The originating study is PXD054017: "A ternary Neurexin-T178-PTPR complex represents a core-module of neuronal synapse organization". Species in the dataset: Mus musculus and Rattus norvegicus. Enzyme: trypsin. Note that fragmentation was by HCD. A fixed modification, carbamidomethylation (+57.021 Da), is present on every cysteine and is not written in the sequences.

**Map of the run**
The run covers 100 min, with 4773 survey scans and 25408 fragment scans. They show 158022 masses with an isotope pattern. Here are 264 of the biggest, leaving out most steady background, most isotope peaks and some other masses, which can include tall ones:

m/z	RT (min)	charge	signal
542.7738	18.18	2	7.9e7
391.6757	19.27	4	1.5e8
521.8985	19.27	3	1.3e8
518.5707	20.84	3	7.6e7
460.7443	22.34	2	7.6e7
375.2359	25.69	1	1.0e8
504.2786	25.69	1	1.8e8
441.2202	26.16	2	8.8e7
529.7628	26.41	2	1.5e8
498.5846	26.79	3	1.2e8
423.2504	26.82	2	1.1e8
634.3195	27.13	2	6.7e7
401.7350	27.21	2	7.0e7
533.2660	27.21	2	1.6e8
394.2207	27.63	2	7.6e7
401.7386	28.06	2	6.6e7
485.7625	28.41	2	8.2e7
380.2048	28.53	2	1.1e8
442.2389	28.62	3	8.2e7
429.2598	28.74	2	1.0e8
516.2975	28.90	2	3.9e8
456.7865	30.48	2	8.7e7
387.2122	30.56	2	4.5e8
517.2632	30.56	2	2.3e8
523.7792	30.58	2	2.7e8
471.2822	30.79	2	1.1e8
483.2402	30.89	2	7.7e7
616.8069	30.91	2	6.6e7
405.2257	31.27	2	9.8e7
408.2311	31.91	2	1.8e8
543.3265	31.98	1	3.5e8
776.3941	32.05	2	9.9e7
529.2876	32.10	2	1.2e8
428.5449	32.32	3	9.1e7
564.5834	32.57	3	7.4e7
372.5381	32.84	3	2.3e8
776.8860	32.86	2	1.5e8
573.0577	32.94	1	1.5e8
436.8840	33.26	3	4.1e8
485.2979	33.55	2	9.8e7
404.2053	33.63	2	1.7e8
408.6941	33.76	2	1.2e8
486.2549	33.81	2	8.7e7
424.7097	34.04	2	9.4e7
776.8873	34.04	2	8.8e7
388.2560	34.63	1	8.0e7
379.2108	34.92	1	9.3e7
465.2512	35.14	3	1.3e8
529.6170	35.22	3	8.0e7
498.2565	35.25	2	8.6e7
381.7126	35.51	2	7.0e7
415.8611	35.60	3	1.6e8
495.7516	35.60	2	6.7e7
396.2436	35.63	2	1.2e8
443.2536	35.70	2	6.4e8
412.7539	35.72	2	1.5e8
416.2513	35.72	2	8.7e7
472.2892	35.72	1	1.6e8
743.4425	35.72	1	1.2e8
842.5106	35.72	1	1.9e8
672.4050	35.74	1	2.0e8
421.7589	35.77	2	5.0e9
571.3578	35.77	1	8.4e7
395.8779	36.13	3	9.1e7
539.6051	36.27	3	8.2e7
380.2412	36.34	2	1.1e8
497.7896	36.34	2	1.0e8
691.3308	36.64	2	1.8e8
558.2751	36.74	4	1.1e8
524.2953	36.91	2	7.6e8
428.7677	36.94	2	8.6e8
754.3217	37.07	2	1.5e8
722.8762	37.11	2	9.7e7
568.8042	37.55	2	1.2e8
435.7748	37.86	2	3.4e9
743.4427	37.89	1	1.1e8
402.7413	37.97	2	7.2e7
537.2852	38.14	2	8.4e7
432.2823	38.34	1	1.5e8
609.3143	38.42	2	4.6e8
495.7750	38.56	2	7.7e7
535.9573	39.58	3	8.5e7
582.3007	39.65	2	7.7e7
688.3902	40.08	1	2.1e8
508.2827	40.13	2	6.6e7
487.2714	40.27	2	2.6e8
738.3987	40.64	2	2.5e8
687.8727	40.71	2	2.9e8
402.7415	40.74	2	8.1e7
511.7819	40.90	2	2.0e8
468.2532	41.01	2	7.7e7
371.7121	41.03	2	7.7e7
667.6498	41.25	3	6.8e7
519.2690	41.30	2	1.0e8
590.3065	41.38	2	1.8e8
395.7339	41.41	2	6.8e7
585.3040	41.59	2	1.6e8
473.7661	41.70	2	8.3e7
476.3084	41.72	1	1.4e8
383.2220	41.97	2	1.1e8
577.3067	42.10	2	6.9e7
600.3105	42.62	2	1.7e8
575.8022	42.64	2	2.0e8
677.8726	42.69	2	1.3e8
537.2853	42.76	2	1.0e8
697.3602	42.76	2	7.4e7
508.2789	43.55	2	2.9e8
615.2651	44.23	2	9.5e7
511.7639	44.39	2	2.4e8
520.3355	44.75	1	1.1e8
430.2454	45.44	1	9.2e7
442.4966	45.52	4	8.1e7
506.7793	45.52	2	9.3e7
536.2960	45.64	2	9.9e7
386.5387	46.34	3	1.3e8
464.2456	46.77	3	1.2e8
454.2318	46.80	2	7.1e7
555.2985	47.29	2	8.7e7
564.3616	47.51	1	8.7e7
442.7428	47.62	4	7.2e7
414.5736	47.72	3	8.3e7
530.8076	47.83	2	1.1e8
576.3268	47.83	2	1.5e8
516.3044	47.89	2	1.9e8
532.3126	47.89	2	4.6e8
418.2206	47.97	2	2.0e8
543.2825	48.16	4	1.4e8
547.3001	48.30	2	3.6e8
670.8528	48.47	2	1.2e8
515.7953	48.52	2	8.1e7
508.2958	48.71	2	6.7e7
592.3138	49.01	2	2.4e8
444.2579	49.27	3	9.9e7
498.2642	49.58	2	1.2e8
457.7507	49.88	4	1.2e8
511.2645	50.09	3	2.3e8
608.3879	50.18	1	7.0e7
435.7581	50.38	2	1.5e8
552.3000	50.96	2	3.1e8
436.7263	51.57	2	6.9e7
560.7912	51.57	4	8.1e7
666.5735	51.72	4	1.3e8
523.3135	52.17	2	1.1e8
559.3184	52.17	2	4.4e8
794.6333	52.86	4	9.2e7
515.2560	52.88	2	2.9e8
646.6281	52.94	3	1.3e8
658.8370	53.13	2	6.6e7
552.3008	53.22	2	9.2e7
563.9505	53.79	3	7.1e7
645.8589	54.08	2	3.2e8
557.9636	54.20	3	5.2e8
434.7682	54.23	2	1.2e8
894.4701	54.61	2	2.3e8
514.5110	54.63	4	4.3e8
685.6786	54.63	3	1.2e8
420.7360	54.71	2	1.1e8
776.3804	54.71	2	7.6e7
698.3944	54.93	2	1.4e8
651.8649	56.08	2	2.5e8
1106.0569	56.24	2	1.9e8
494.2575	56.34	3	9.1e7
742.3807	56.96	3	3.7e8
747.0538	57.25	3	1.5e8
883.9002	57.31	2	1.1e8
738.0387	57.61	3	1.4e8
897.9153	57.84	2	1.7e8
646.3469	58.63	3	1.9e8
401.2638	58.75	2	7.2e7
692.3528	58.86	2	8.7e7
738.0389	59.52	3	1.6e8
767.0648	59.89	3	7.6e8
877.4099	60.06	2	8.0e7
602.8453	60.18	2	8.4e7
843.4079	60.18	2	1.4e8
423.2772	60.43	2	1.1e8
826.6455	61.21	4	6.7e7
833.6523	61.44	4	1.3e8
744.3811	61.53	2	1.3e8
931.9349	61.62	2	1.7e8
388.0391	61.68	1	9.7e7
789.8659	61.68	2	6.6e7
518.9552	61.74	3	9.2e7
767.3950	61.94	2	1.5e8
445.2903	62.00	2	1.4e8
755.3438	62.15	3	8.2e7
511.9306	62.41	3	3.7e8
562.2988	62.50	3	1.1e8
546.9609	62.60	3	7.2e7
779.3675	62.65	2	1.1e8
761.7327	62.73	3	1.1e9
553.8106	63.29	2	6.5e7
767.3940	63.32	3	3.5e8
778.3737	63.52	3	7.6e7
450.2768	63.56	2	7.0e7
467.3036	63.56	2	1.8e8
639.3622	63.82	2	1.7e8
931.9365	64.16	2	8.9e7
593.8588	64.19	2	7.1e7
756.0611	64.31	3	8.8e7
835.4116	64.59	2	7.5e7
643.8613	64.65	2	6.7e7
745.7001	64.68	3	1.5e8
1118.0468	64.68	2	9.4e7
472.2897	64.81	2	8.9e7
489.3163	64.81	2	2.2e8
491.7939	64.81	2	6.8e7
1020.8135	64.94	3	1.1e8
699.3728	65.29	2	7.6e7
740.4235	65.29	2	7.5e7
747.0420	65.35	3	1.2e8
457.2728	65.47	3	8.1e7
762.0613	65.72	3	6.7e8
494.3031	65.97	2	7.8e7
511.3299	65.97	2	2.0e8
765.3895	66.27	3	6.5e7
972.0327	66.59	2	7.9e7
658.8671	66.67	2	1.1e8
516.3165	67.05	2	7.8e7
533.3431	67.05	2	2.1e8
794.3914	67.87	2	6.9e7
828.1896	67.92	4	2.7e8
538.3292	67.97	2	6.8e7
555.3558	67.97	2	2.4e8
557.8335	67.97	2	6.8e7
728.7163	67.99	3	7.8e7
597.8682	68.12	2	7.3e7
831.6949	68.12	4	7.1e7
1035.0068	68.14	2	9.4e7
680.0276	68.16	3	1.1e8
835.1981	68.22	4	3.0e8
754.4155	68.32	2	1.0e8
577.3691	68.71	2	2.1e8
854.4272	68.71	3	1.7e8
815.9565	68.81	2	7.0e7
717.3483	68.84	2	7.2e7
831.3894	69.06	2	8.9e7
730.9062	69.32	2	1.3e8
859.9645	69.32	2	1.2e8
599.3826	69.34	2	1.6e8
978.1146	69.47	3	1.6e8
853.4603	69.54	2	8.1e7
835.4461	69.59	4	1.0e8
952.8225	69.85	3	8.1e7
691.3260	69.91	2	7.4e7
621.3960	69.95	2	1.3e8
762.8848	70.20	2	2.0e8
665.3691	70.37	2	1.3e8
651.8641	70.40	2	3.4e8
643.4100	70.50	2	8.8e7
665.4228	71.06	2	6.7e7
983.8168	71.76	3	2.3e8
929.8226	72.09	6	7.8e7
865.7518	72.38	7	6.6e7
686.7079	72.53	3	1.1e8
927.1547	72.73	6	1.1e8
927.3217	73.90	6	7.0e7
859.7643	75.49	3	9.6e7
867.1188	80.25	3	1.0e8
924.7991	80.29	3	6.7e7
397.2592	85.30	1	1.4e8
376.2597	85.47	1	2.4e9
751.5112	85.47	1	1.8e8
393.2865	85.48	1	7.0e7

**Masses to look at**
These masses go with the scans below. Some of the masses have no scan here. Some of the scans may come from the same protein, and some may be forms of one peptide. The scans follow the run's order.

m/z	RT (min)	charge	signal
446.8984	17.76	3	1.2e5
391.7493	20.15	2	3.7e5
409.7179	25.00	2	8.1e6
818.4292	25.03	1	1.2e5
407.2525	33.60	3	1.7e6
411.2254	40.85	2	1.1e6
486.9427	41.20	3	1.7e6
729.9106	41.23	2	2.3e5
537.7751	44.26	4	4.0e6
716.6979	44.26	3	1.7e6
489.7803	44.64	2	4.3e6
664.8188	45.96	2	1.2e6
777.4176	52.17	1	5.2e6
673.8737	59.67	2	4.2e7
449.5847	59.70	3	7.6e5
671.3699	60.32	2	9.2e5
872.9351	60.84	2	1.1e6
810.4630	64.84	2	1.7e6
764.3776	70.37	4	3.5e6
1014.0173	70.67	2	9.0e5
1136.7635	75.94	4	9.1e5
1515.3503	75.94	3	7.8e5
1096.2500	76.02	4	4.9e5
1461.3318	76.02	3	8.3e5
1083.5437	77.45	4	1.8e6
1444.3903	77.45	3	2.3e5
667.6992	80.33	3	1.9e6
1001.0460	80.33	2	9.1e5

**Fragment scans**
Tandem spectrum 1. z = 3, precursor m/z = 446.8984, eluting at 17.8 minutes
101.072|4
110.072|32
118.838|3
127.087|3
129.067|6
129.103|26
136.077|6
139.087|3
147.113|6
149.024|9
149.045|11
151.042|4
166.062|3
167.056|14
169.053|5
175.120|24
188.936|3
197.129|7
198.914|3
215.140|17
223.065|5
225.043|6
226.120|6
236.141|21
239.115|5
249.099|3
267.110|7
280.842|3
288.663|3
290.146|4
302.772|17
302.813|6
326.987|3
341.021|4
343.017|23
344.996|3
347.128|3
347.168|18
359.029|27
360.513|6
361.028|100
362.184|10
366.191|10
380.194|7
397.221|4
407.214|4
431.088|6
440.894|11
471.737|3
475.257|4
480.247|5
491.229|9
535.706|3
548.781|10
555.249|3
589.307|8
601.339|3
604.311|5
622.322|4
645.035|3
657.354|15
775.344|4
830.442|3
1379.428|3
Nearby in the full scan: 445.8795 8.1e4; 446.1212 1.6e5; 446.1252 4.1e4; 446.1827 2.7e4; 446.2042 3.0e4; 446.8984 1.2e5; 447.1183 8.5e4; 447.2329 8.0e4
Peptide: EIHELQNKGDR
Certainty: very strong
Alternative assignments: none in contention
Annotation: 101.072 = immonium Q | 110.072 = immonium H | 175.120 = y1 | 215.140 = a2 | 290.146 = y2 | 347.168 = y3 | 362.184 = b3-H2O | 366.191 = y9^3 | 380.194 = b3 | 407.214 = y7-NH3^2 | 440.894 = precursor-H2O^3 | 471.737 = y8-NH3^2 | 480.247 = y8^2 | 491.229 = b4-H2O | 548.781 = y9^2 | 589.307 = y5 | 604.311 = b5-H2O | 622.322 = b5 | 830.442 = y7

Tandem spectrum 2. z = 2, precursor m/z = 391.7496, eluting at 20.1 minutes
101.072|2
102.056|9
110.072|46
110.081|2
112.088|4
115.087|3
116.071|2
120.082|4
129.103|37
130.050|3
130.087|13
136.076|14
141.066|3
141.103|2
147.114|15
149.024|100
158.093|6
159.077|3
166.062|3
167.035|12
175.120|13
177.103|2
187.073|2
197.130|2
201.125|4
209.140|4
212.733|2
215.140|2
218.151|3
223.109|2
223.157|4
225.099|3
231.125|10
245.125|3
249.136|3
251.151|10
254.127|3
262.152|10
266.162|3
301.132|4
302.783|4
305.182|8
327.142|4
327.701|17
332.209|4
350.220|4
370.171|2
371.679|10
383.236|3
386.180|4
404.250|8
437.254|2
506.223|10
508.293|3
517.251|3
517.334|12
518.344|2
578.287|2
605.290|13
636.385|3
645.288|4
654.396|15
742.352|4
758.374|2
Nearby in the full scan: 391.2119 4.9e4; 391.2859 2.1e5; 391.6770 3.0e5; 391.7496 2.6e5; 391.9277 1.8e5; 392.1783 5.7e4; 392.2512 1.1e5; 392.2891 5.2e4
Peptide: KHLVSAK
Certainty: very strong
Alternative assignments: none in contention
Annotation: 110.072 = immonium H | 129.103 = y1-H2O | 130.087 = y1-NH3 | 147.114 = y1 | 201.125 = y2-NH3 | 218.151 = y2 | 249.136 = b2-NH3 | 266.162 = b2 | 305.182 = y3 | 327.701 = y6^2 | 350.220 = int. HLV | 383.236 = precursor-NH3^2 | 404.250 = y4 | 437.254 = int. HLVS | 517.334 = y5 | 636.385 = b6 | 654.396 = y6

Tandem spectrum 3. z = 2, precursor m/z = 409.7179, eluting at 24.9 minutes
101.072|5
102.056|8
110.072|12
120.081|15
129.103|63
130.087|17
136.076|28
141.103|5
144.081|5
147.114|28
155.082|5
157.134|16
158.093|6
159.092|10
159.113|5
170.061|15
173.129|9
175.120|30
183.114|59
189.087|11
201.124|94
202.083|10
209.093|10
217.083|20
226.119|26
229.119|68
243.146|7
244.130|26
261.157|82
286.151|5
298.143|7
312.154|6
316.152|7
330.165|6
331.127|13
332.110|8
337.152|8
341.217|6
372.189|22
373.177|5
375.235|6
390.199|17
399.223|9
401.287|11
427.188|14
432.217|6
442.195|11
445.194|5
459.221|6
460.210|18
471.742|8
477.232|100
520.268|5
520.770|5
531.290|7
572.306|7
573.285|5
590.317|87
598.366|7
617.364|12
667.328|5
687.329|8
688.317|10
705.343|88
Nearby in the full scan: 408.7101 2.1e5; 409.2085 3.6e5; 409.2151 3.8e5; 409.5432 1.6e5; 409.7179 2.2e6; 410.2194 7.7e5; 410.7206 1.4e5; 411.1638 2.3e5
Peptide: LDISENK
Certainty: strong
Alternative assignments: LDLSENK (very weak)
Mass alone cannot separate the I and L versions.
Annotation (top candidate): 102.056 = immonium E | 129.103 = y1-H2O | 130.087 = y1-NH3 | 147.114 = y1 | 189.087 = int. SE-CO | 201.124 = a2 | 217.083 = int. SE | 229.119 = b2 | 243.146 = y2-H2O | 244.130 = y2-NH3 | 261.157 = y2 | 298.143 = int. DIS-H2O | 312.154 = int. ISE-H2O | 316.152 = int. DIS | 330.165 = int. ISE | 331.127 = int. SEN | 372.189 = y3-H2O | 373.177 = y3-NH3 | 390.199 = y3 | 445.194 = int. DISE | 459.221 = y4-H2O | 460.210 = y4-NH3 | 477.232 = y4 | 572.306 = y5-H2O | 573.285 = y5-NH3 | 590.317 = y5 | 687.329 = y6-H2O | 688.317 = y6-NH3 | 705.343 = y6

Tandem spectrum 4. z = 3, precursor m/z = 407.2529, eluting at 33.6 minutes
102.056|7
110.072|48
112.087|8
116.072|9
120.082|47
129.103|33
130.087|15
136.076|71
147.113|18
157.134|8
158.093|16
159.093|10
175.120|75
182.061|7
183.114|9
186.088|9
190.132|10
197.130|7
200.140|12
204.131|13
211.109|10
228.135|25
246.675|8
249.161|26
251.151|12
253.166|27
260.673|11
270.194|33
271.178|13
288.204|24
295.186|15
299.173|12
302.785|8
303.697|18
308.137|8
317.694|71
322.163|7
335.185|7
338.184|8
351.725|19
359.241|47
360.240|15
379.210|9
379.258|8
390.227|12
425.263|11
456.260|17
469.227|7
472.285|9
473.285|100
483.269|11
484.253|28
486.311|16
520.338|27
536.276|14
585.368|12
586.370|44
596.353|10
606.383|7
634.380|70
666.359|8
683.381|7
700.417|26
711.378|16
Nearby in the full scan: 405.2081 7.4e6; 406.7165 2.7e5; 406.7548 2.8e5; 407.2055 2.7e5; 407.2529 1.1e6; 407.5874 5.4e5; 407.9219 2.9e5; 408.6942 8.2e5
Peptide: LRHLNINAIR
Certainty: very strong
Alternative assignments: none in contention
Annotation: 110.072 = immonium H | 112.087 = immonium R-NH3 | 158.093 = y1-NH3 | 175.120 = y1 | 186.088 = int. NA | 200.140 = int. LN-CO | 204.131 = b3^2 | 228.135 = int. LN | 251.151 = int. HL | 253.166 = b2-NH3 | 260.673 = b4^2 | 270.194 = b2 | 271.178 = y2-NH3 | 288.204 = y2 | 299.173 = int. INA | 317.694 = b5^2 | 359.241 = y3 | 379.258 = a3 | 390.227 = b3-NH3 | 456.260 = y4-NH3 | 473.285 = y4 | 520.338 = b4 | 586.370 = y5 | 606.383 = a5 | 634.380 = b5 | 683.381 = y6-NH3 | 700.417 = y6

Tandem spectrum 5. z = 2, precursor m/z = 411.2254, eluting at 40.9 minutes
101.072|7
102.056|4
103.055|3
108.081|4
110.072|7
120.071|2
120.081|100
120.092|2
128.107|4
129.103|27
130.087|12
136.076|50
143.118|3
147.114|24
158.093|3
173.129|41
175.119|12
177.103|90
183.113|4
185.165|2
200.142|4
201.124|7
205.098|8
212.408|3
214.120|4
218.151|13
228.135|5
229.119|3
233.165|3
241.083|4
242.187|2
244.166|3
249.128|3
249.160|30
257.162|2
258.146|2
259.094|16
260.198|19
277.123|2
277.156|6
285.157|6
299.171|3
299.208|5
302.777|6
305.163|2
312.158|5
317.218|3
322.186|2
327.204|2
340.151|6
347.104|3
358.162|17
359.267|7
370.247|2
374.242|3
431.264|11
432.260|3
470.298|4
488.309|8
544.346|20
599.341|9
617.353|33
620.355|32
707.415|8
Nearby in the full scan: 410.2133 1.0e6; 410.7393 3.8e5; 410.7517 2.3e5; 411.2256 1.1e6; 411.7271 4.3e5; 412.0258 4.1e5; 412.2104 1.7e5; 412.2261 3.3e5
Peptide: GFEEVIK
Certainty: strong
Alternative assignments: none in contention
Annotation: 102.056 = immonium E | 120.081 = immonium F | 129.103 = y1-H2O | 130.087 = y1-NH3 | 147.114 = y1 | 177.103 = a2 | 201.124 = int. EV-CO | 205.098 = b2 | 229.119 = int. EV | 241.083 = int. EE-H2O | 242.187 = y2-H2O | 259.094 = int. EE | 260.198 = y2 | 340.151 = int. EEV-H2O | 358.162 = int. EEV | 359.267 = y3 | 470.298 = y4-H2O | 488.309 = y4 | 599.341 = y5-H2O | 617.353 = y5

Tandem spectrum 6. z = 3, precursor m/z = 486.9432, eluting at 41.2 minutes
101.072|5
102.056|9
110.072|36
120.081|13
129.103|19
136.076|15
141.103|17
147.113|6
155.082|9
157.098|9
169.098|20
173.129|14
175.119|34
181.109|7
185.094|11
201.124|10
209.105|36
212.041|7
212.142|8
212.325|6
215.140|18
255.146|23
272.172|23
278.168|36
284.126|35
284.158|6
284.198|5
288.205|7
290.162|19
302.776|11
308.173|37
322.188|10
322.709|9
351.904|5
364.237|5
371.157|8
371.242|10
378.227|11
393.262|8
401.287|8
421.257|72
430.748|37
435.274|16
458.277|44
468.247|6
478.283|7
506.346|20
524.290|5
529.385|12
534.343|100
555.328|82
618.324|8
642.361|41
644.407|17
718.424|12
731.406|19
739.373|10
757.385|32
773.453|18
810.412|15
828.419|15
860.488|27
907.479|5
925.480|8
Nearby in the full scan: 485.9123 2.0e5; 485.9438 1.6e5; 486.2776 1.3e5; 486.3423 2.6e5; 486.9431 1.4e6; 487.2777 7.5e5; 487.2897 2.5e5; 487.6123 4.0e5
Peptide: HAVLLPADSPSVPR
Certainty: very strong
Alternative assignments: none in contention
Annotation: 110.072 = immonium H | 141.103 = int. PA-CO | 157.098 = int. SP-CO | 169.098 = int. PA | 175.119 = y1 | 181.109 = a2 | 185.094 = int. SP | 209.105 = b2 | 255.146 = y2-NH3 | 272.172 = y2 | 278.168 = y5^2 | 284.126 = int. PAD | 284.198 = int. AVL | 290.162 = b3-H2O | 308.173 = b3 | 371.157 = int. PADS | 371.242 = y3 | 393.262 = a4 | 421.257 = b4 | 458.277 = y4 | 506.346 = a5 | 534.343 = b5 | 555.328 = y5 | 642.361 = y6 | 739.373 = y7-H2O | 757.385 = y7 | 810.412 = y8-H2O | 828.419 = y8 | 907.479 = y9-H2O | 925.480 = y9

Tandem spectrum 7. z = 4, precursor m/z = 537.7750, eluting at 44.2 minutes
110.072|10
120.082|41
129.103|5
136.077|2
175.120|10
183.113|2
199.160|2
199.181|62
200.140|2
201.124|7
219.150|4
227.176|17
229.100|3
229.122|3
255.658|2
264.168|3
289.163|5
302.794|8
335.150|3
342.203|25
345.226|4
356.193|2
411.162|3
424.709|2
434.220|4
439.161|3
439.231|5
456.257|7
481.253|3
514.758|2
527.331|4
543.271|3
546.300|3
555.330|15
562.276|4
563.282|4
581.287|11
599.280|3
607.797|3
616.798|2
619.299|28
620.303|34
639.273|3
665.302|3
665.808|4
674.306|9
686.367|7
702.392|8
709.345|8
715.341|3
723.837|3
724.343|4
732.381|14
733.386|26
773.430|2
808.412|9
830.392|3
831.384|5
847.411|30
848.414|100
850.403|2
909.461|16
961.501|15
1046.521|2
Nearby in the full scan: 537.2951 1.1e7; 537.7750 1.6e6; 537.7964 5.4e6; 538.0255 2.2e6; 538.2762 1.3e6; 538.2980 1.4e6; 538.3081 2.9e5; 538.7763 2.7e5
Peptide: KAQQVFVDEGHTVQFVCR
Certainty: very strong
Alternative assignments: none in contention
Annotation: 110.072 = immonium H | 120.082 = immonium F | 175.120 = y1 | 183.113 = b2-NH3 | 200.140 = b2 | 335.150 = y2 | 356.193 = int. QQV | 434.220 = y3 | 439.161 = int. DEGH | 439.231 = b4-NH3 | 456.257 = b4 | 514.758 = b9-NH3^2 | 527.331 = a5 | 543.271 = b10-NH3^2 | 555.330 = b5 | 581.287 = y4 | 607.797 = y10-H2O^2 | 616.798 = y10^2 | 620.303 = b11^2 | 665.302 = y11-H2O^2 | 665.808 = y11-NH3^2 | 674.306 = y11^2 | 702.392 = b6 | 709.345 = y5 | 715.341 = y12-NH3^2 | 723.837 = y12^2 | 724.343 = y12^2 isotope | 808.412 = y6 | 909.461 = y7 | 1046.521 = y8

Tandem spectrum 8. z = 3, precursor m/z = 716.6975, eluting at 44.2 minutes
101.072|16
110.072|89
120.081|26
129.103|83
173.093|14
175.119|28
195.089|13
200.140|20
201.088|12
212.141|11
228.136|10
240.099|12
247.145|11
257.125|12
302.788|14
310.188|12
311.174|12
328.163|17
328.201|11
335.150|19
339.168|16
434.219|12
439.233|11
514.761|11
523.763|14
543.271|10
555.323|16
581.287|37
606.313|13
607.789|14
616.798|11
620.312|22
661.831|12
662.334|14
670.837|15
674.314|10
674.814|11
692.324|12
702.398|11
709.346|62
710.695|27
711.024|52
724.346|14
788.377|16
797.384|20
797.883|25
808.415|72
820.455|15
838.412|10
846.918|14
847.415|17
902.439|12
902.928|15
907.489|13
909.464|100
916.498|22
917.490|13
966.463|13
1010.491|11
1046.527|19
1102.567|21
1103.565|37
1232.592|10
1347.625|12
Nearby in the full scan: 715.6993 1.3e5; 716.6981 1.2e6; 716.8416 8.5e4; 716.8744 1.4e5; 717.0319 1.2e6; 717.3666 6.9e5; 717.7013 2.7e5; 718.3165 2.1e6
The same neutral mass as scan 7, at another charge and at about the same time. The peaks in common include scan 7's y3, y4, y5, y6, y7, y8, y10^2 and y11^2.
Peptide: KAQQVFVDEGHTVQFVCR
Certainty: very strong
Alternative assignments: none in contention
Annotation: 101.072 = immonium Q | 110.072 = immonium H | 120.081 = immonium F | 175.119 = y1 | 195.089 = int. GH | 200.140 = b2 | 228.136 = int. QV | 247.145 = int. VF | 257.125 = int. QQ | 310.188 = b3-H2O | 311.174 = b3-NH3 | 328.163 = int. AQQ | 328.201 = b3 | 335.150 = y2 | 434.219 = y3 | 439.233 = b4-NH3 | 514.761 = b9-NH3^2 | 523.763 = y8^2 | 543.271 = b10-NH3^2 | 555.323 = b5 | 581.287 = y4 | 607.789 = y10-H2O^2 | 616.798 = y10^2 | 620.312 = b11^2 | 661.831 = b12-H2O^2 | 662.334 = b12-H2O^2 isotope | 670.837 = b12^2 | 674.314 = y11^2 | 674.814 = y11^2 isotope | 692.324 = y5-NH3 | 702.398 = b6 | 709.346 = y5 | 710.695 = precursor-H2O^3 | 711.024 = precursor-NH3^3 | 788.377 = y13-H2O^2 | 797.384 = y13^2 | 797.883 = y13^2 isotope | 808.415 = y6 | 838.412 = y14-NH3^2 | 846.918 = y14^2 | 847.415 = y14^2 isotope | 902.439 = y15-NH3^2 | 909.464 = y7 | 916.498 = b8 | 966.463 = y16-NH3^2 | 1010.491 = y17^2 | 1046.527 = y8 | 1102.567 = b10 | 1232.592 = y10 | 1347.625 = y11

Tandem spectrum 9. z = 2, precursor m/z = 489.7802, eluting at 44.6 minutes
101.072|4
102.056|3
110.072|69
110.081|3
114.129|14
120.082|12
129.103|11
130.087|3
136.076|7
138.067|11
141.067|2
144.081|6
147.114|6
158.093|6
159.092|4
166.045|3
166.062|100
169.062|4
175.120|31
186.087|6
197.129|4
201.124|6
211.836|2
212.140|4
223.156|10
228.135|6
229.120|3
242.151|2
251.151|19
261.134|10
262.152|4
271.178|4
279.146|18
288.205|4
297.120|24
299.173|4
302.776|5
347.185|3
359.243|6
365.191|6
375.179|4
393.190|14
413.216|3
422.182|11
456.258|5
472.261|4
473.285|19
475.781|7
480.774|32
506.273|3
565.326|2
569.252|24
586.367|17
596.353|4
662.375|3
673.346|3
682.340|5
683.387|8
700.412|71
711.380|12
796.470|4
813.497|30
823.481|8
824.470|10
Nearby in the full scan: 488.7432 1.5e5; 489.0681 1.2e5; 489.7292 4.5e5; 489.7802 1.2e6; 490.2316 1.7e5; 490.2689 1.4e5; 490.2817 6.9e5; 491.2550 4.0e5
Relative to scan 4, this peptide measures about 241.19 Da lighter. Shared peaks include that scan's y1, y2, y3, y4, y5 and y6. Shifted by that mass: that scan's b4 to 279.146 (b2 here), b5 to 393.190 (b3 here).
Peptide: (fo)-HLNINAIR
Certainty: strong
Alternative assignments: none in contention
Annotation: 110.072 = immonium H | 138.067 = a1 | 158.093 = y1-NH3 | 166.062 = b1 | 175.120 = y1 | 186.087 = int. NA | 228.135 = int. LN | 251.151 = a2 | 261.134 = b2-H2O | 271.178 = y2-NH3 | 279.146 = b2 | 288.205 = y2 | 299.173 = int. INA | 359.243 = y3 | 365.191 = a3 | 375.179 = b3-H2O | 393.190 = b3 | 413.216 = int. NINA | 456.258 = y4-NH3 | 473.285 = y4 | 480.774 = precursor-H2O^2 | 506.273 = b4 | 586.367 = y5 | 673.346 = b6-H2O | 683.387 = y6-NH3 | 700.412 = y6 | 796.470 = y7-NH3 | 813.497 = y7

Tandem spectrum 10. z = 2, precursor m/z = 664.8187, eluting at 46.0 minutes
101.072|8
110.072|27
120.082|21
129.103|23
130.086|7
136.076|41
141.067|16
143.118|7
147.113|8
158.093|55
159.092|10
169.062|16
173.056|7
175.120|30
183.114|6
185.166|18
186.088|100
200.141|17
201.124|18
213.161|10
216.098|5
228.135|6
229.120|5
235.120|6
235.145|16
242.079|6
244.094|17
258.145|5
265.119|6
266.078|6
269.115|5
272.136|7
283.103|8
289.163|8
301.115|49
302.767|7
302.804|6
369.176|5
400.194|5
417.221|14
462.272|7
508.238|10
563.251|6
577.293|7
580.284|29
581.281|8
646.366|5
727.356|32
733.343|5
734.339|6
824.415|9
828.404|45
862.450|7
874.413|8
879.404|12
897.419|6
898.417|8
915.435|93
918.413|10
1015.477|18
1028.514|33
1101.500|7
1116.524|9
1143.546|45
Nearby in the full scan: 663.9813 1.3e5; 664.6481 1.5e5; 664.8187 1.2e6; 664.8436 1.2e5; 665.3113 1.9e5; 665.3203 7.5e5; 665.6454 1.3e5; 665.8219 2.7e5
Peptide: NADLSTFYQNR
Certainty: very strong
Alternative assignments: none in contention
Annotation: 101.072 = immonium Q | 120.082 = immonium F | 136.076 = immonium Y | 158.093 = a2 | 169.062 = b2-NH3 | 175.120 = y1 | 183.114 = int. LS-H2O | 186.088 = b2 | 201.124 = int. LS | 229.120 = int. DL | 272.136 = y2-NH3 | 283.103 = b3-H2O | 289.163 = y2 | 301.115 = b3 | 400.194 = y3-NH3 | 417.221 = y3 | 580.284 = y4 | 727.356 = y5 | 828.404 = y6 | 897.419 = y7-H2O | 898.417 = y7-NH3 | 915.435 = y7 | 1028.514 = y8 | 1143.546 = y9
Likely co-fragmented peptide: GDAVAGWGGHPALGCPHPPEDDSSLR/4 at m/z 664.56, with 173.056 = b2 | 244.094 = b3 | 462.272 = y4 | 577.293 = y5 | 1015.477 = y9

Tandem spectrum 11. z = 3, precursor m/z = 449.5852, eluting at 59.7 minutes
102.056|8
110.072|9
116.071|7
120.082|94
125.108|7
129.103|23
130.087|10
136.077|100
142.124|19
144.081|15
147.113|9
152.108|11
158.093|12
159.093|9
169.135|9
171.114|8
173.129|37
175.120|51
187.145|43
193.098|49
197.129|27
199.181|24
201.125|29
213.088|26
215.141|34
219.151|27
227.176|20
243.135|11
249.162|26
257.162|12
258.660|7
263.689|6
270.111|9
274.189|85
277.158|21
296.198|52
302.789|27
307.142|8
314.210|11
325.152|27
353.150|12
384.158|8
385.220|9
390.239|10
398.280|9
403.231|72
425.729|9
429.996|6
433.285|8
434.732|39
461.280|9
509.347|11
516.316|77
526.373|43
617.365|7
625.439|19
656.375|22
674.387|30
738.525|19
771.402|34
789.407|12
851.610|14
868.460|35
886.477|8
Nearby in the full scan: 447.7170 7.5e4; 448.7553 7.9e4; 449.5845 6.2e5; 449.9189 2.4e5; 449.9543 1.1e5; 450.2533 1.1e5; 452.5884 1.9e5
Peptide: LTVFPDGTLEVR
Certainty: very strong
Alternative assignments: none in contention
Annotation: 102.056 = immonium E | 120.082 = immonium F | 158.093 = y1-NH3 | 173.129 = int. TV-CO | 175.120 = y1 | 187.145 = a2 | 197.129 = b2-H2O | 201.125 = int. TV | 213.088 = int. PD | 215.141 = b2 | 243.135 = int. LE | 257.162 = y2-NH3 | 258.660 = y4^2 | 270.111 = int. PDG | 274.189 = y2 | 296.198 = b3-H2O | 314.210 = b3 | 385.220 = y3-H2O | 403.231 = y3 | 433.285 = a4 | 434.732 = y8-H2O^2 | 461.280 = b4 | 516.316 = y4 | 617.365 = y5 | 656.375 = y6-H2O | 674.387 = y6 | 771.402 = y7-H2O | 789.407 = y7 | 868.460 = y8-H2O | 886.477 = y8

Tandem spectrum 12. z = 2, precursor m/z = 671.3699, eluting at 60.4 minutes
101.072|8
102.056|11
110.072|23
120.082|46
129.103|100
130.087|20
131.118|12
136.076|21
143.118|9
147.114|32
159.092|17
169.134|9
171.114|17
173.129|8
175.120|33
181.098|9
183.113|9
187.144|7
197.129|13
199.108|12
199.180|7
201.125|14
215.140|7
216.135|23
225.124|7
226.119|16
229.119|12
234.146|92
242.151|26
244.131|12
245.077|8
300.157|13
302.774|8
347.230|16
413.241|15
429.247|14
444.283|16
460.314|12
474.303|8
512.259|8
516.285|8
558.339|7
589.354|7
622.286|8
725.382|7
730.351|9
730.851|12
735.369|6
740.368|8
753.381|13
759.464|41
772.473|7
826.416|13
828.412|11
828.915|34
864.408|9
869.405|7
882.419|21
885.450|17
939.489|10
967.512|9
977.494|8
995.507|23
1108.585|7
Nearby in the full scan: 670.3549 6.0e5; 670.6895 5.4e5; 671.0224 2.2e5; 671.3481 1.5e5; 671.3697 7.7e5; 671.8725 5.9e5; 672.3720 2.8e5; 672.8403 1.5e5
Peptide: (pyro)-QDLDKGLELISK
Certainty: very strong
Alternative assignments: none in contention
Annotation: 101.072 = immonium Q | 102.056 = immonium E | 129.103 = y1-H2O | 130.087 = y1-NH3 | 147.114 = y1 | 216.135 = y2-H2O | 234.146 = y2 | 300.157 = int. GLE | 347.230 = y3 | 413.241 = int. GLEL | 444.283 = y8^2 | 460.314 = y4 | 558.339 = y10^2 | 589.354 = y5 | 622.286 = b6-H2O | 725.382 = a7 | 735.369 = b7-H2O | 753.381 = b7 | 759.464 = y7 | 864.408 = b8-H2O | 882.419 = b8 | 967.512 = a9 | 977.494 = b9-H2O | 995.507 = b9 | 1108.585 = b10

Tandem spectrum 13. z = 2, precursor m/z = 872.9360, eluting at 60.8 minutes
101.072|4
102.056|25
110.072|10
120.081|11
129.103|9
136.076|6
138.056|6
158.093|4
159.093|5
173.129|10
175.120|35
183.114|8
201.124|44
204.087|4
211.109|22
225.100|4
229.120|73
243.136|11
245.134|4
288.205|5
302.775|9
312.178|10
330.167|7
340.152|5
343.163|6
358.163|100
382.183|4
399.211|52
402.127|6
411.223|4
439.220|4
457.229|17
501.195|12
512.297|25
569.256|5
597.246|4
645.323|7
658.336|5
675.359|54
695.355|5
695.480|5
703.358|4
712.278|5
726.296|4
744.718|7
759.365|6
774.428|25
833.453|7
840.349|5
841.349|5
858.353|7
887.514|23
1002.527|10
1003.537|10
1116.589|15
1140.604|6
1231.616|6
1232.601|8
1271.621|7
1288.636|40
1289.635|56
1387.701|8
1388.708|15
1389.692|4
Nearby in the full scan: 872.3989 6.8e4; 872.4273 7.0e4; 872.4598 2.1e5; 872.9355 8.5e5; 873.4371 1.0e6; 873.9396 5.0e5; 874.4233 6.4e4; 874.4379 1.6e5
Peptide: (fo)-SLEVGDNDLVYISHR
Certainty: moderate
Alternative assignments: S(fo)LEVGDNDLVYISHR (very weak)
The peaks do not settle the modification site.
Annotation (top candidate): 102.056 = immonium E | 110.072 = immonium H | 136.076 = immonium Y | 158.093 = y1-NH3 | 175.120 = y1 | 201.124 = a2 | 211.109 = b2-H2O | 225.100 = int. SH | 229.120 = b2 | 243.136 = int. LE | 312.178 = y2 | 330.167 = a3 | 340.152 = b3-H2O | 343.163 = int. NDL | 358.163 = b3 | 382.183 = y3-NH3 | 399.211 = y3 | 402.127 = int. GDND | 439.220 = b4-H2O | 457.229 = b4 | 512.297 = y4 | 658.336 = y5-NH3 | 675.359 = y5 | 726.296 = b7-NH3 | 774.428 = y6 | 840.349 = b8-H2O | 841.349 = b8-H2O isotope | 858.353 = b8 | 887.514 = y7 | 1116.589 = y9 | 1231.616 = y10 | 1271.621 = y11-NH3 | 1288.636 = y11 | 1289.635 = y11 isotope | 1387.701 = y12

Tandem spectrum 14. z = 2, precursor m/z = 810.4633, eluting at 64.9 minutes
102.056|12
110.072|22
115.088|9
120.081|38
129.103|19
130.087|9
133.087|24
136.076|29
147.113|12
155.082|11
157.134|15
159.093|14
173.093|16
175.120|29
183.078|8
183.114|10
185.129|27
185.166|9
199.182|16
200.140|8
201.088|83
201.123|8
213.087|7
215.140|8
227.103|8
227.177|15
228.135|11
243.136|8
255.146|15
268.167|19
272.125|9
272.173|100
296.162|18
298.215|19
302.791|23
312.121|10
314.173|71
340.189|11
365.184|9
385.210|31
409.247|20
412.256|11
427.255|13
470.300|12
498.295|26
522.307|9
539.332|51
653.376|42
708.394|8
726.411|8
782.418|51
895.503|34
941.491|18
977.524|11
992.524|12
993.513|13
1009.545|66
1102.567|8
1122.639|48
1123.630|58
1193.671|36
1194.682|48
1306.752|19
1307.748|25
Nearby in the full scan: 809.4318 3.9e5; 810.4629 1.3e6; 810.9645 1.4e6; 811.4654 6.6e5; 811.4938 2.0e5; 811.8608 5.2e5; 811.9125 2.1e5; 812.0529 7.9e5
Peptide: EAILALNIENPGIPR
Certainty: very strong
Alternative assignments: none in contention
Annotation: 102.056 = a1 | 155.082 = int. PG | 157.134 = int. AI-CO | 173.093 = a2 | 175.120 = y1 | 183.078 = b2-H2O | 185.129 = int. AI | 199.182 = int. IL-CO | 200.140 = int. LN-CO | 201.088 = b2 | 215.140 = int. IE-CO | 227.177 = int. IL | 228.135 = int. LN | 243.136 = int. IE | 255.146 = y2-NH3 | 268.167 = int. PGI | 272.173 = y2 | 296.162 = b3-H2O | 298.215 = int. AIL | 314.173 = b3 | 409.247 = b4-H2O | 412.256 = int. LALN | 427.255 = b4 | 470.300 = a5 | 498.295 = b5 | 522.307 = y5-NH3 | 539.332 = y5 | 653.376 = y6 | 708.394 = b7-NH3 | 782.418 = y7 | 895.503 = y8 | 992.524 = y9-NH3 | 1009.545 = y9 | 1122.639 = y10 | 1193.671 = y11 | 1194.682 = y11 isotope | 1306.752 = y12 | 1307.748 = y12 isotope

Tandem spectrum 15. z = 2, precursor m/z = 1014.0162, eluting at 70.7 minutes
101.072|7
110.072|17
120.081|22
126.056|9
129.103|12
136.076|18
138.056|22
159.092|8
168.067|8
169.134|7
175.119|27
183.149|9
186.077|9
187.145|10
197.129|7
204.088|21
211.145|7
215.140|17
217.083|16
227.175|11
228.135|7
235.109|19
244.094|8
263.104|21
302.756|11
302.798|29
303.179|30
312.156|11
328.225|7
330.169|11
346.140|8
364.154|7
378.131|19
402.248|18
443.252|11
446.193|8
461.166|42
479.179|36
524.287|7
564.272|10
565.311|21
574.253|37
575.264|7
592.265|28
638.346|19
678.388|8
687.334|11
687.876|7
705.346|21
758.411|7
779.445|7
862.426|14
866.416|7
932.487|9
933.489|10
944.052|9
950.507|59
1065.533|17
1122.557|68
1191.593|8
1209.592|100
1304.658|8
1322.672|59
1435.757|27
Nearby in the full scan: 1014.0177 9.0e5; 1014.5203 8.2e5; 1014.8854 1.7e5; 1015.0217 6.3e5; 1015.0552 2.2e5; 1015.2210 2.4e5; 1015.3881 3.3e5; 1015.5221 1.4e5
Peptide: DFDTLLLSGDGNTLYVGAR
Certainty: very strong
Alternative assignments: none in contention
Annotation: 120.081 = immonium F | 136.076 = immonium Y | 175.119 = y1 | 187.145 = int. TL-CO | 197.129 = int. TL-H2O | 215.140 = int. TL | 217.083 = int. DT | 227.175 = int. LL | 228.135 = int. VGA | 235.109 = a2 | 263.104 = b2 | 303.179 = y3 | 312.156 = int. DTL-H2O | 328.225 = int. TLL | 330.169 = int. DTL | 346.140 = int. FDT-H2O | 364.154 = int. FDT | 378.131 = b3 | 402.248 = y4 | 443.252 = int. DTLL | 461.166 = b4-H2O | 479.179 = b4 | 564.272 = a5 | 565.311 = y5 | 574.253 = b5-H2O | 592.265 = b5 | 678.388 = y6 | 687.334 = b6-H2O | 705.346 = b6 | 779.445 = y7 | 933.489 = y9-NH3 | 950.507 = y9 | 1065.533 = y10 | 1122.557 = y11 | 1209.592 = y12 | 1304.658 = y13-H2O | 1322.672 = y13 | 1435.757 = y14

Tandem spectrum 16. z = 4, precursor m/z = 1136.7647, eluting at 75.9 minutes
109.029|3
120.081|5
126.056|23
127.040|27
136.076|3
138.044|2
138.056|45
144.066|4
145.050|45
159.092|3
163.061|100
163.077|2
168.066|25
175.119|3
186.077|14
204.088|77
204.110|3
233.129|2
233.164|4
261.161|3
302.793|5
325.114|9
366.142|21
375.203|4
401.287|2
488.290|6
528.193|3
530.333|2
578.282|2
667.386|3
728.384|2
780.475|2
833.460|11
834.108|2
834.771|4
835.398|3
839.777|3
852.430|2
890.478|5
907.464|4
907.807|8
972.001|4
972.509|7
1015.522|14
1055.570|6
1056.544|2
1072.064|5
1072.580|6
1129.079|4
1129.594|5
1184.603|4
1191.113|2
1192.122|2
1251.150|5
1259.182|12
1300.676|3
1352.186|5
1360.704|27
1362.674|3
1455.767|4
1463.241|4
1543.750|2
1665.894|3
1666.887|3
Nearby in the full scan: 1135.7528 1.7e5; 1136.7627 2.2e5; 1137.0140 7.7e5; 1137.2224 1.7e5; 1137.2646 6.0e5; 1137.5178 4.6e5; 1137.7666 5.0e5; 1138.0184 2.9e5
Peptide: FLNLSYNPIGTIEGSMLHELLR carrying about 2027 Da of N-glycan of unsettled composition
Certainty: strong
Alternative assignments: none in contention
Annotation: 120.081 = immonium F | 136.076 = immonium Y | 138.056 = HexNAc fragment | 144.066 = HexNAc fragment | 168.066 = HexNAc-2H2O | 175.119 = y1 | 186.077 = HexNAc-H2O | 204.088 = HexNAc | 233.164 = a2 | 261.161 = b2 | 366.142 = HexHexNAc | 375.203 = b3 | 401.287 = y3 | 488.290 = b4 | 528.193 = Hex2HexNAc | 530.333 = y4 | 667.386 = y5 | 728.384 = y13^2 | 780.475 = y6 | 833.460 = y15^2 | 835.398 = b7-NH3 | 839.777 = Y0^3 | 852.430 = b7 | 890.478 = y16^2 | 907.464 = Y1^3 | 972.001 = y17^2 | 972.509 = y17^2 isotope | 1015.522 = y18^2 | 1055.570 = y9 | 1072.064 = y19^2 | 1129.079 = y20^2 | 1184.603 = y10 | 1259.182 = Y0^2 | 1360.704 = Y1^2 | 1455.767 = y13 | 1665.894 = y15 | 1666.887 = y15 isotope

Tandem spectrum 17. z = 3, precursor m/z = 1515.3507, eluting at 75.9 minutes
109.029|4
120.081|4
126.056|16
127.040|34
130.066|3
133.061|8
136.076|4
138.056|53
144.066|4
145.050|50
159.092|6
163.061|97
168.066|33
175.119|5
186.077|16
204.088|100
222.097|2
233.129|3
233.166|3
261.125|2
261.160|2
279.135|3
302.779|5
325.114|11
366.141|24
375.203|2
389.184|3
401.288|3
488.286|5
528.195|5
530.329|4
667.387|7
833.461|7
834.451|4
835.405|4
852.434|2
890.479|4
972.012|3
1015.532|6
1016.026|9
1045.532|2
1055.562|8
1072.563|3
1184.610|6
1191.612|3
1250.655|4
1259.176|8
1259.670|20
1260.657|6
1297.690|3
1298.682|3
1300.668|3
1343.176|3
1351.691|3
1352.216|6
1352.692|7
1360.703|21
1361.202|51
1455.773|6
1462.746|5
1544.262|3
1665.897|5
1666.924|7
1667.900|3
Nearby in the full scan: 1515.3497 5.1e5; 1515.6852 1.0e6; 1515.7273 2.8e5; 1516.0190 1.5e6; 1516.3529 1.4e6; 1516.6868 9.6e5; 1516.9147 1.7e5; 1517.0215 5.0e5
Peptide: FLNLSYNPIGTIEGSMLHELLR, glycosylated (about 2027 Da of glycan, composition uncertain)
Certainty: strong
Alternative assignments: none in contention
Annotation: 120.081 = immonium F | 136.076 = immonium Y | 138.056 = HexNAc fragment | 144.066 = HexNAc fragment | 168.066 = HexNAc-2H2O | 175.119 = y1 | 186.077 = HexNAc-H2O | 204.088 = HexNAc | 233.166 = a2 | 261.160 = b2 | 366.141 = HexHexNAc | 375.203 = b3 | 389.184 = int. GSML | 401.288 = y3 | 488.286 = b4 | 528.195 = Hex2HexNAc | 530.329 = y4 | 667.387 = y5 | 833.461 = y15^2 | 835.405 = b7-NH3 | 852.434 = b7 | 890.479 = y16^2 | 972.012 = y17^2 | 1015.532 = y18^2 | 1016.026 = y18^2 isotope | 1045.532 = b9-NH3 | 1055.562 = y9 | 1184.610 = y10 | 1259.176 = Y0^2 | 1259.670 = Y0^2 isotope | 1297.690 = y11 | 1360.703 = Y1^2 | 1361.202 = Y1^2 isotope | 1455.773 = y13 | 1462.746 = b13 | 1665.897 = y15

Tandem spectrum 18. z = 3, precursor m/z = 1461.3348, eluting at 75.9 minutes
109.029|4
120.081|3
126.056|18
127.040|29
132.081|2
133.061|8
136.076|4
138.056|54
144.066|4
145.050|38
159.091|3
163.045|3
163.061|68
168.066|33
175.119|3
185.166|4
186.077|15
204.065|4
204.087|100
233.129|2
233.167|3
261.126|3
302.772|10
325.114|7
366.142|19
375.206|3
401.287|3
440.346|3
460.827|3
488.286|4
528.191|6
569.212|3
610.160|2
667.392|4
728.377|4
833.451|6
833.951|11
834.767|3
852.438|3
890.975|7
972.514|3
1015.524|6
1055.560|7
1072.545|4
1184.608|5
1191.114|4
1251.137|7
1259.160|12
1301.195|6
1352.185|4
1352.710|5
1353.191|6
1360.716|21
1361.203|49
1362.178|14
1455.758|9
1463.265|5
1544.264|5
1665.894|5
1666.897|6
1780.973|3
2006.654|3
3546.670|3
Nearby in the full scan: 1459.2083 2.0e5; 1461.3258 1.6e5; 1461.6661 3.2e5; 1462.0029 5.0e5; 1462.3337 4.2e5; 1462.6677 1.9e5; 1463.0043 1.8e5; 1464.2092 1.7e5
Peptide: FLNLSYNPIGTIEGSMLHELLR plus an N-glycan near 1865 Da; its composition is open
Certainty: strong
Alternative assignments: none in contention
Annotation: 120.081 = immonium F | 136.076 = immonium Y | 138.056 = HexNAc fragment | 144.066 = HexNAc fragment | 168.066 = HexNAc-2H2O | 175.119 = y1 | 186.077 = HexNAc-H2O | 204.087 = HexNAc | 233.167 = a2 | 366.142 = HexHexNAc | 375.206 = b3 | 401.287 = y3 | 488.286 = b4 | 528.191 = Hex2HexNAc | 667.392 = y5 | 728.377 = y13^2 | 833.451 = y15^2 | 833.951 = y15^2 isotope | 852.438 = b7 | 1015.524 = y18^2 | 1055.560 = y9 | 1184.608 = y10 | 1259.160 = Y0^2 | 1360.716 = Y1^2 | 1455.758 = y13 | 1665.894 = y15 | 1666.897 = y15 isotope

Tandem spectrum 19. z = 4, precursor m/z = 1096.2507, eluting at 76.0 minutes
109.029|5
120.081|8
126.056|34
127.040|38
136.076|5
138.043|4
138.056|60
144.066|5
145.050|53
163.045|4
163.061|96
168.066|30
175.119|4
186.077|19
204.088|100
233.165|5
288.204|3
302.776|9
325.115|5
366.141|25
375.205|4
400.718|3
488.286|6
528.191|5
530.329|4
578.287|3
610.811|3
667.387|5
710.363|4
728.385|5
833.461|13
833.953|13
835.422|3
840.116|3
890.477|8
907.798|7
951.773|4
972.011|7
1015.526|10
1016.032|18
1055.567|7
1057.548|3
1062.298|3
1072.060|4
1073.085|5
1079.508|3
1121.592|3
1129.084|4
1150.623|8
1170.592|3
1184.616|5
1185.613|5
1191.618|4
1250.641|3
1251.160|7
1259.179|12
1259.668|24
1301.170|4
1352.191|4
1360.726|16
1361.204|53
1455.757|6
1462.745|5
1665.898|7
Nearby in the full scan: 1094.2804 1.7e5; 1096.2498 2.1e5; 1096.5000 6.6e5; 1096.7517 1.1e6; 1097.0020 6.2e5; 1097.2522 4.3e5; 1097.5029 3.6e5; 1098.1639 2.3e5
Peptide: FLN(HexNAc2Hex9)LSYNPIGTIEGSMLHELLR
Certainty: strong
Alternative assignments: none in contention
Annotation: 120.081 = immonium F | 136.076 = immonium Y | 138.056 = HexNAc fragment | 144.066 = HexNAc fragment | 168.066 = HexNAc-2H2O | 175.119 = y1 | 186.077 = HexNAc-H2O | 204.088 = HexNAc | 233.165 = a2 | 288.204 = y2 | 366.141 = HexHexNAc | 375.205 = b3 | 488.286 = b4 | 528.191 = Hex2HexNAc | 530.329 = y4 | 667.387 = y5 | 728.385 = y13^2 | 833.461 = y15^2 | 890.477 = y16^2 | 972.011 = y17^2 | 1015.526 = y18^2 | 1016.032 = y18^2 isotope | 1055.567 = y9 | 1072.060 = y19^2 | 1129.084 = y20^2 | 1184.616 = y10 | 1185.613 = y21^2 | 1259.179 = Y0^2 | 1360.726 = Y1^2 | 1455.757 = y13 | 1462.745 = b13 | 1665.898 = y15

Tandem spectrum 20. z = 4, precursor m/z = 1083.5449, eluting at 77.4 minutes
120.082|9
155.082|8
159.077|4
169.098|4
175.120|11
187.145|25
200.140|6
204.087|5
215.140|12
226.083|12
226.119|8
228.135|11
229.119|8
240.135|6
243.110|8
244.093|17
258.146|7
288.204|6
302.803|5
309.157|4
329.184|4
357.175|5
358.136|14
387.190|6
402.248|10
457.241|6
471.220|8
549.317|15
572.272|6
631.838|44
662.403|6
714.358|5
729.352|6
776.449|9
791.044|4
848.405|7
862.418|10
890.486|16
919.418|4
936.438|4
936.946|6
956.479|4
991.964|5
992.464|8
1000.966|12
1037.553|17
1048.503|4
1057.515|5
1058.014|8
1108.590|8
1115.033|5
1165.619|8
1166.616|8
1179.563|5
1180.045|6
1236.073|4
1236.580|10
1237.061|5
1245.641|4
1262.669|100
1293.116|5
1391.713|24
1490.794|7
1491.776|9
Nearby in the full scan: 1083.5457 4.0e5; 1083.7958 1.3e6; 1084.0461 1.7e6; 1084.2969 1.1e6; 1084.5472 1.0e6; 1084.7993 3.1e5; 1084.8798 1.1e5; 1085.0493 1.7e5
Peptide: TLNQDEFASFPHLEELELNENIVSAVEPGAFNNLFNLR
Certainty: very strong
Alternative assignments: none in contention
Annotation: 120.082 = immonium F | 155.082 = int. PG | 159.077 = int. AS | 175.120 = y1 | 187.145 = a2 | 200.140 = int. LN-CO | 215.140 = b2 | 226.119 = int. PGA | 228.135 = int. LN | 229.119 = int. VE | 240.135 = int. VSA-H2O | 243.110 = int. NQ | 244.093 = int. QD | 258.146 = int. VSA | 288.204 = y2 | 329.184 = b3 | 358.136 = int. NQD | 387.190 = int. SAVE | 402.248 = y3 | 457.241 = b4 | 471.220 = int. LNQD | 549.317 = y4 | 572.272 = b5 | 631.838 = y11^2 | 662.403 = y5 | 776.449 = y6 | 890.486 = y7 | 919.418 = b8 | 936.438 = b16^2 | 936.946 = b16^2 isotope | 991.964 = b17-H2O^2 | 992.464 = b17-NH3^2 | 1000.966 = b17^2 | 1037.553 = y8 | 1048.503 = b18-H2O^2 | 1057.515 = b18^2 | 1058.014 = b18^2 isotope | 1108.590 = y9 | 1165.619 = y10 | 1166.616 = y10 isotope | 1236.073 = b21^2 | 1236.580 = b21^2 isotope | 1245.641 = y11-NH3 | 1262.669 = y11 | 1391.713 = y12 | 1490.794 = y13

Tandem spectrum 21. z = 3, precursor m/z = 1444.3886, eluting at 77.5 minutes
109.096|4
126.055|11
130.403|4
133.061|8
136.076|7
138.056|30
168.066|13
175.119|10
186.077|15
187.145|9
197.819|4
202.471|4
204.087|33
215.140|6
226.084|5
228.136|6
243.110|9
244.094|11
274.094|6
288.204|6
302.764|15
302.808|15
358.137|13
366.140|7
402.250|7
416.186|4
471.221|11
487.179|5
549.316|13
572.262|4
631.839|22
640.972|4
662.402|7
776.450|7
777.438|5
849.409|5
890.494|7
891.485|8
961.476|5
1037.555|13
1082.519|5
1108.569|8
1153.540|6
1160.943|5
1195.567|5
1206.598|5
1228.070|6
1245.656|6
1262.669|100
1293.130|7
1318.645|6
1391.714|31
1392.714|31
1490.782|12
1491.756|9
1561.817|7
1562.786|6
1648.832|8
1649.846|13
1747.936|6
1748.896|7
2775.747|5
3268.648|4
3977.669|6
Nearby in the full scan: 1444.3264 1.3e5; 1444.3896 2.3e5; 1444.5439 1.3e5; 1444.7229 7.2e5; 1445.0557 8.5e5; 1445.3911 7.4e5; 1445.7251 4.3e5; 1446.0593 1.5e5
The same neutral mass as scan 20, at another charge and at about the same time. Recurring here: that scan's y5, y6, y7, y8, y11, y11^2, y12 and y13.
Peptide: TLNQDEFASFPHLEELELNENIVSAVEPGAFNNLFNLR
Certainty: strong
Alternative assignments: none in contention
Annotation: 175.119 = y1 | 187.145 = a2 | 215.140 = b2 | 228.136 = int. LN | 243.110 = int. NQ | 244.094 = int. QD | 288.204 = y2 | 358.137 = int. NQD | 402.250 = y3 | 471.221 = int. LNQD | 487.179 = int. NQDE | 549.316 = y4 | 631.839 = y11^2 | 662.402 = y5 | 776.450 = y6 | 890.494 = y7 | 1037.555 = y8 | 1262.669 = y11 | 1391.714 = y12 | 1392.714 = y12 isotope | 1490.782 = y13 | 1561.817 = y14 | 1747.936 = y16

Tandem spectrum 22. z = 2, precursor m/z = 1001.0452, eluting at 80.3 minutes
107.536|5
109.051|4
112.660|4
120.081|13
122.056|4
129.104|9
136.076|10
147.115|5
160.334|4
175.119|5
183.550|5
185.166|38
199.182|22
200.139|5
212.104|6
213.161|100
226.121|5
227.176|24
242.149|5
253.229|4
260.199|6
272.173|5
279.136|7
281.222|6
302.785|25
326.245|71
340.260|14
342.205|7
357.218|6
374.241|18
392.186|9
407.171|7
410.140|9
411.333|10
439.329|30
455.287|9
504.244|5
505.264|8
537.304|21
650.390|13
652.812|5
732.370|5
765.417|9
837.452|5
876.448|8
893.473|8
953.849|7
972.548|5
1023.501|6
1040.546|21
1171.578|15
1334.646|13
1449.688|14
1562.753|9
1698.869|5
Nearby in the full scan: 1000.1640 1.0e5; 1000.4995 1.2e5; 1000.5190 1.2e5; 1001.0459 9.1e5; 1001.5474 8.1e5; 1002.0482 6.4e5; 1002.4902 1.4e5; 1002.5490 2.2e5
Peptide: IVILLDYMFQDLYNLK
Certainty: very strong
Alternative assignments: none in contention
Annotation: 120.081 = immonium F | 129.104 = y1-H2O | 136.076 = immonium Y | 147.115 = y1 | 185.166 = a2 | 199.182 = int. IL-CO | 213.161 = b2 | 227.176 = int. IL | 260.199 = y2 | 326.245 = b3 | 340.260 = int. ILL | 342.205 = int. LLD | 357.218 = y3-NH3 | 374.241 = y3 | 392.186 = int. LDY | 410.140 = int. DYM | 411.333 = a4 | 439.329 = b4 | 455.287 = int. ILLD | 504.244 = int. FQDL | 537.304 = y4 | 650.390 = y5 | 765.417 = y6 | 876.448 = y7-NH3 | 893.473 = y7 | 1040.546 = y8 | 1171.578 = y9 | 1334.646 = y10 | 1449.688 = y11 | 1562.753 = y12

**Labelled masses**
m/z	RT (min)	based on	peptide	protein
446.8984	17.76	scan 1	EIHELQNKGDR	Afdn
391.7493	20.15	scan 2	KHLVSAK	Lingo1
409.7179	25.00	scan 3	LDISENK	Lingo1 (or a close relative)
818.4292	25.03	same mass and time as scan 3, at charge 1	LDISENK	Lingo1 (or a close relative)
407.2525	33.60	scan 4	LRHLNINAIR	Lingo1
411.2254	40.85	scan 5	GFEEVIK	Tomm70
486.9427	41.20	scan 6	HAVLLPADSPSVPR	Sema4a
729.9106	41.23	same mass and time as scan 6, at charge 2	HAVLLPADSPSVPR	Sema4a
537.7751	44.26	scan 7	KAQQVFVDEGHTVQFVCR	Lingo1
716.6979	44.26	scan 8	KAQQVFVDEGHTVQFVCR	Lingo1
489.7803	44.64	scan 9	(fo)-HLNINAIR	Lingo1
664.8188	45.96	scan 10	NADLSTFYQNR	Tomm70
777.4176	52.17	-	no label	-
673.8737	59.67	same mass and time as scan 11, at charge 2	LTVFPDGTLEVR	Lingo1
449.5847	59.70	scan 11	LTVFPDGTLEVR	Lingo1
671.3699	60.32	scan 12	(pyro)-QDLDKGLELISK	Tomm70
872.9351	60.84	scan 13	(fo)-SLEVGDNDLVYISHR (site uncertain)	Lingo1 (or a close relative)
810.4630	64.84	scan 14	EAILALNIENPGIPR	Sema4a
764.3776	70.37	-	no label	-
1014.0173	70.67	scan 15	DFDTLLLSGDGNTLYVGAR	Sema4a
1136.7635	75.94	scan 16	FLNLSYNPIGTIEGSMLHELLR, glycosylated (about 2027 Da of glycan, composition uncertain)	Lingo1
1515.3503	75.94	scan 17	FLNLSYNPIGTIEGSMLHELLR carrying about 2027 Da of N-glycan of unsettled composition	Lingo1
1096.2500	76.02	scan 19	FLN(HexNAc2Hex9)LSYNPIGTIEGSMLHELLR	Lingo1
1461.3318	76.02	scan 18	FLNLSYNPIGTIEGSMLHELLR, glycosylated (about 1865 Da of glycan, composition uncertain)	Lingo1
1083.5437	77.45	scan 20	TLNQDEFASFPHLEELELNENIVSAVEPGAFNNLFNLR	Lingo1
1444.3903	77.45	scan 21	TLNQDEFASFPHLEELELNENIVSAVEPGAFNNLFNLR	Lingo1
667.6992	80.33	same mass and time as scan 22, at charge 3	IVILLDYMFQDLYNLK	Lingo1
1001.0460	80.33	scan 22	IVILLDYMFQDLYNLK	Lingo1

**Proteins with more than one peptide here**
- Scans 2, 3, 4, 7, 8, 9, 11, 13, 16, 17, 18, 19, 20, 21 and 22: 10 peptides of Leucine-rich repeat and immunoglobulin-like domain-containing nogo receptor-interacting protein 1 (Lingo1, Q9D1T0, Mus musculus). These scans cover residues 79-116, 142-179, 216-225, 285-306, 424-441, 457-463 and 468-479 of its 614 residues. 2 of the peptides could also come from a close relative.
- Scans 5, 10 and 12: 3 peptides of Mitochondrial import receptor subunit TOM70 (Tomm70, Q75Q39, Rattus norvegicus). These scans cover residues 151-161, 466-472 and 527-538 of its 610 residues.
- Scans 6, 14 and 15: 3 peptides of Semaphorin-4A (Sema4a, A6J676, Rattus norvegicus). These scans cover residues 65-98 and 308-321 of its 762 residues.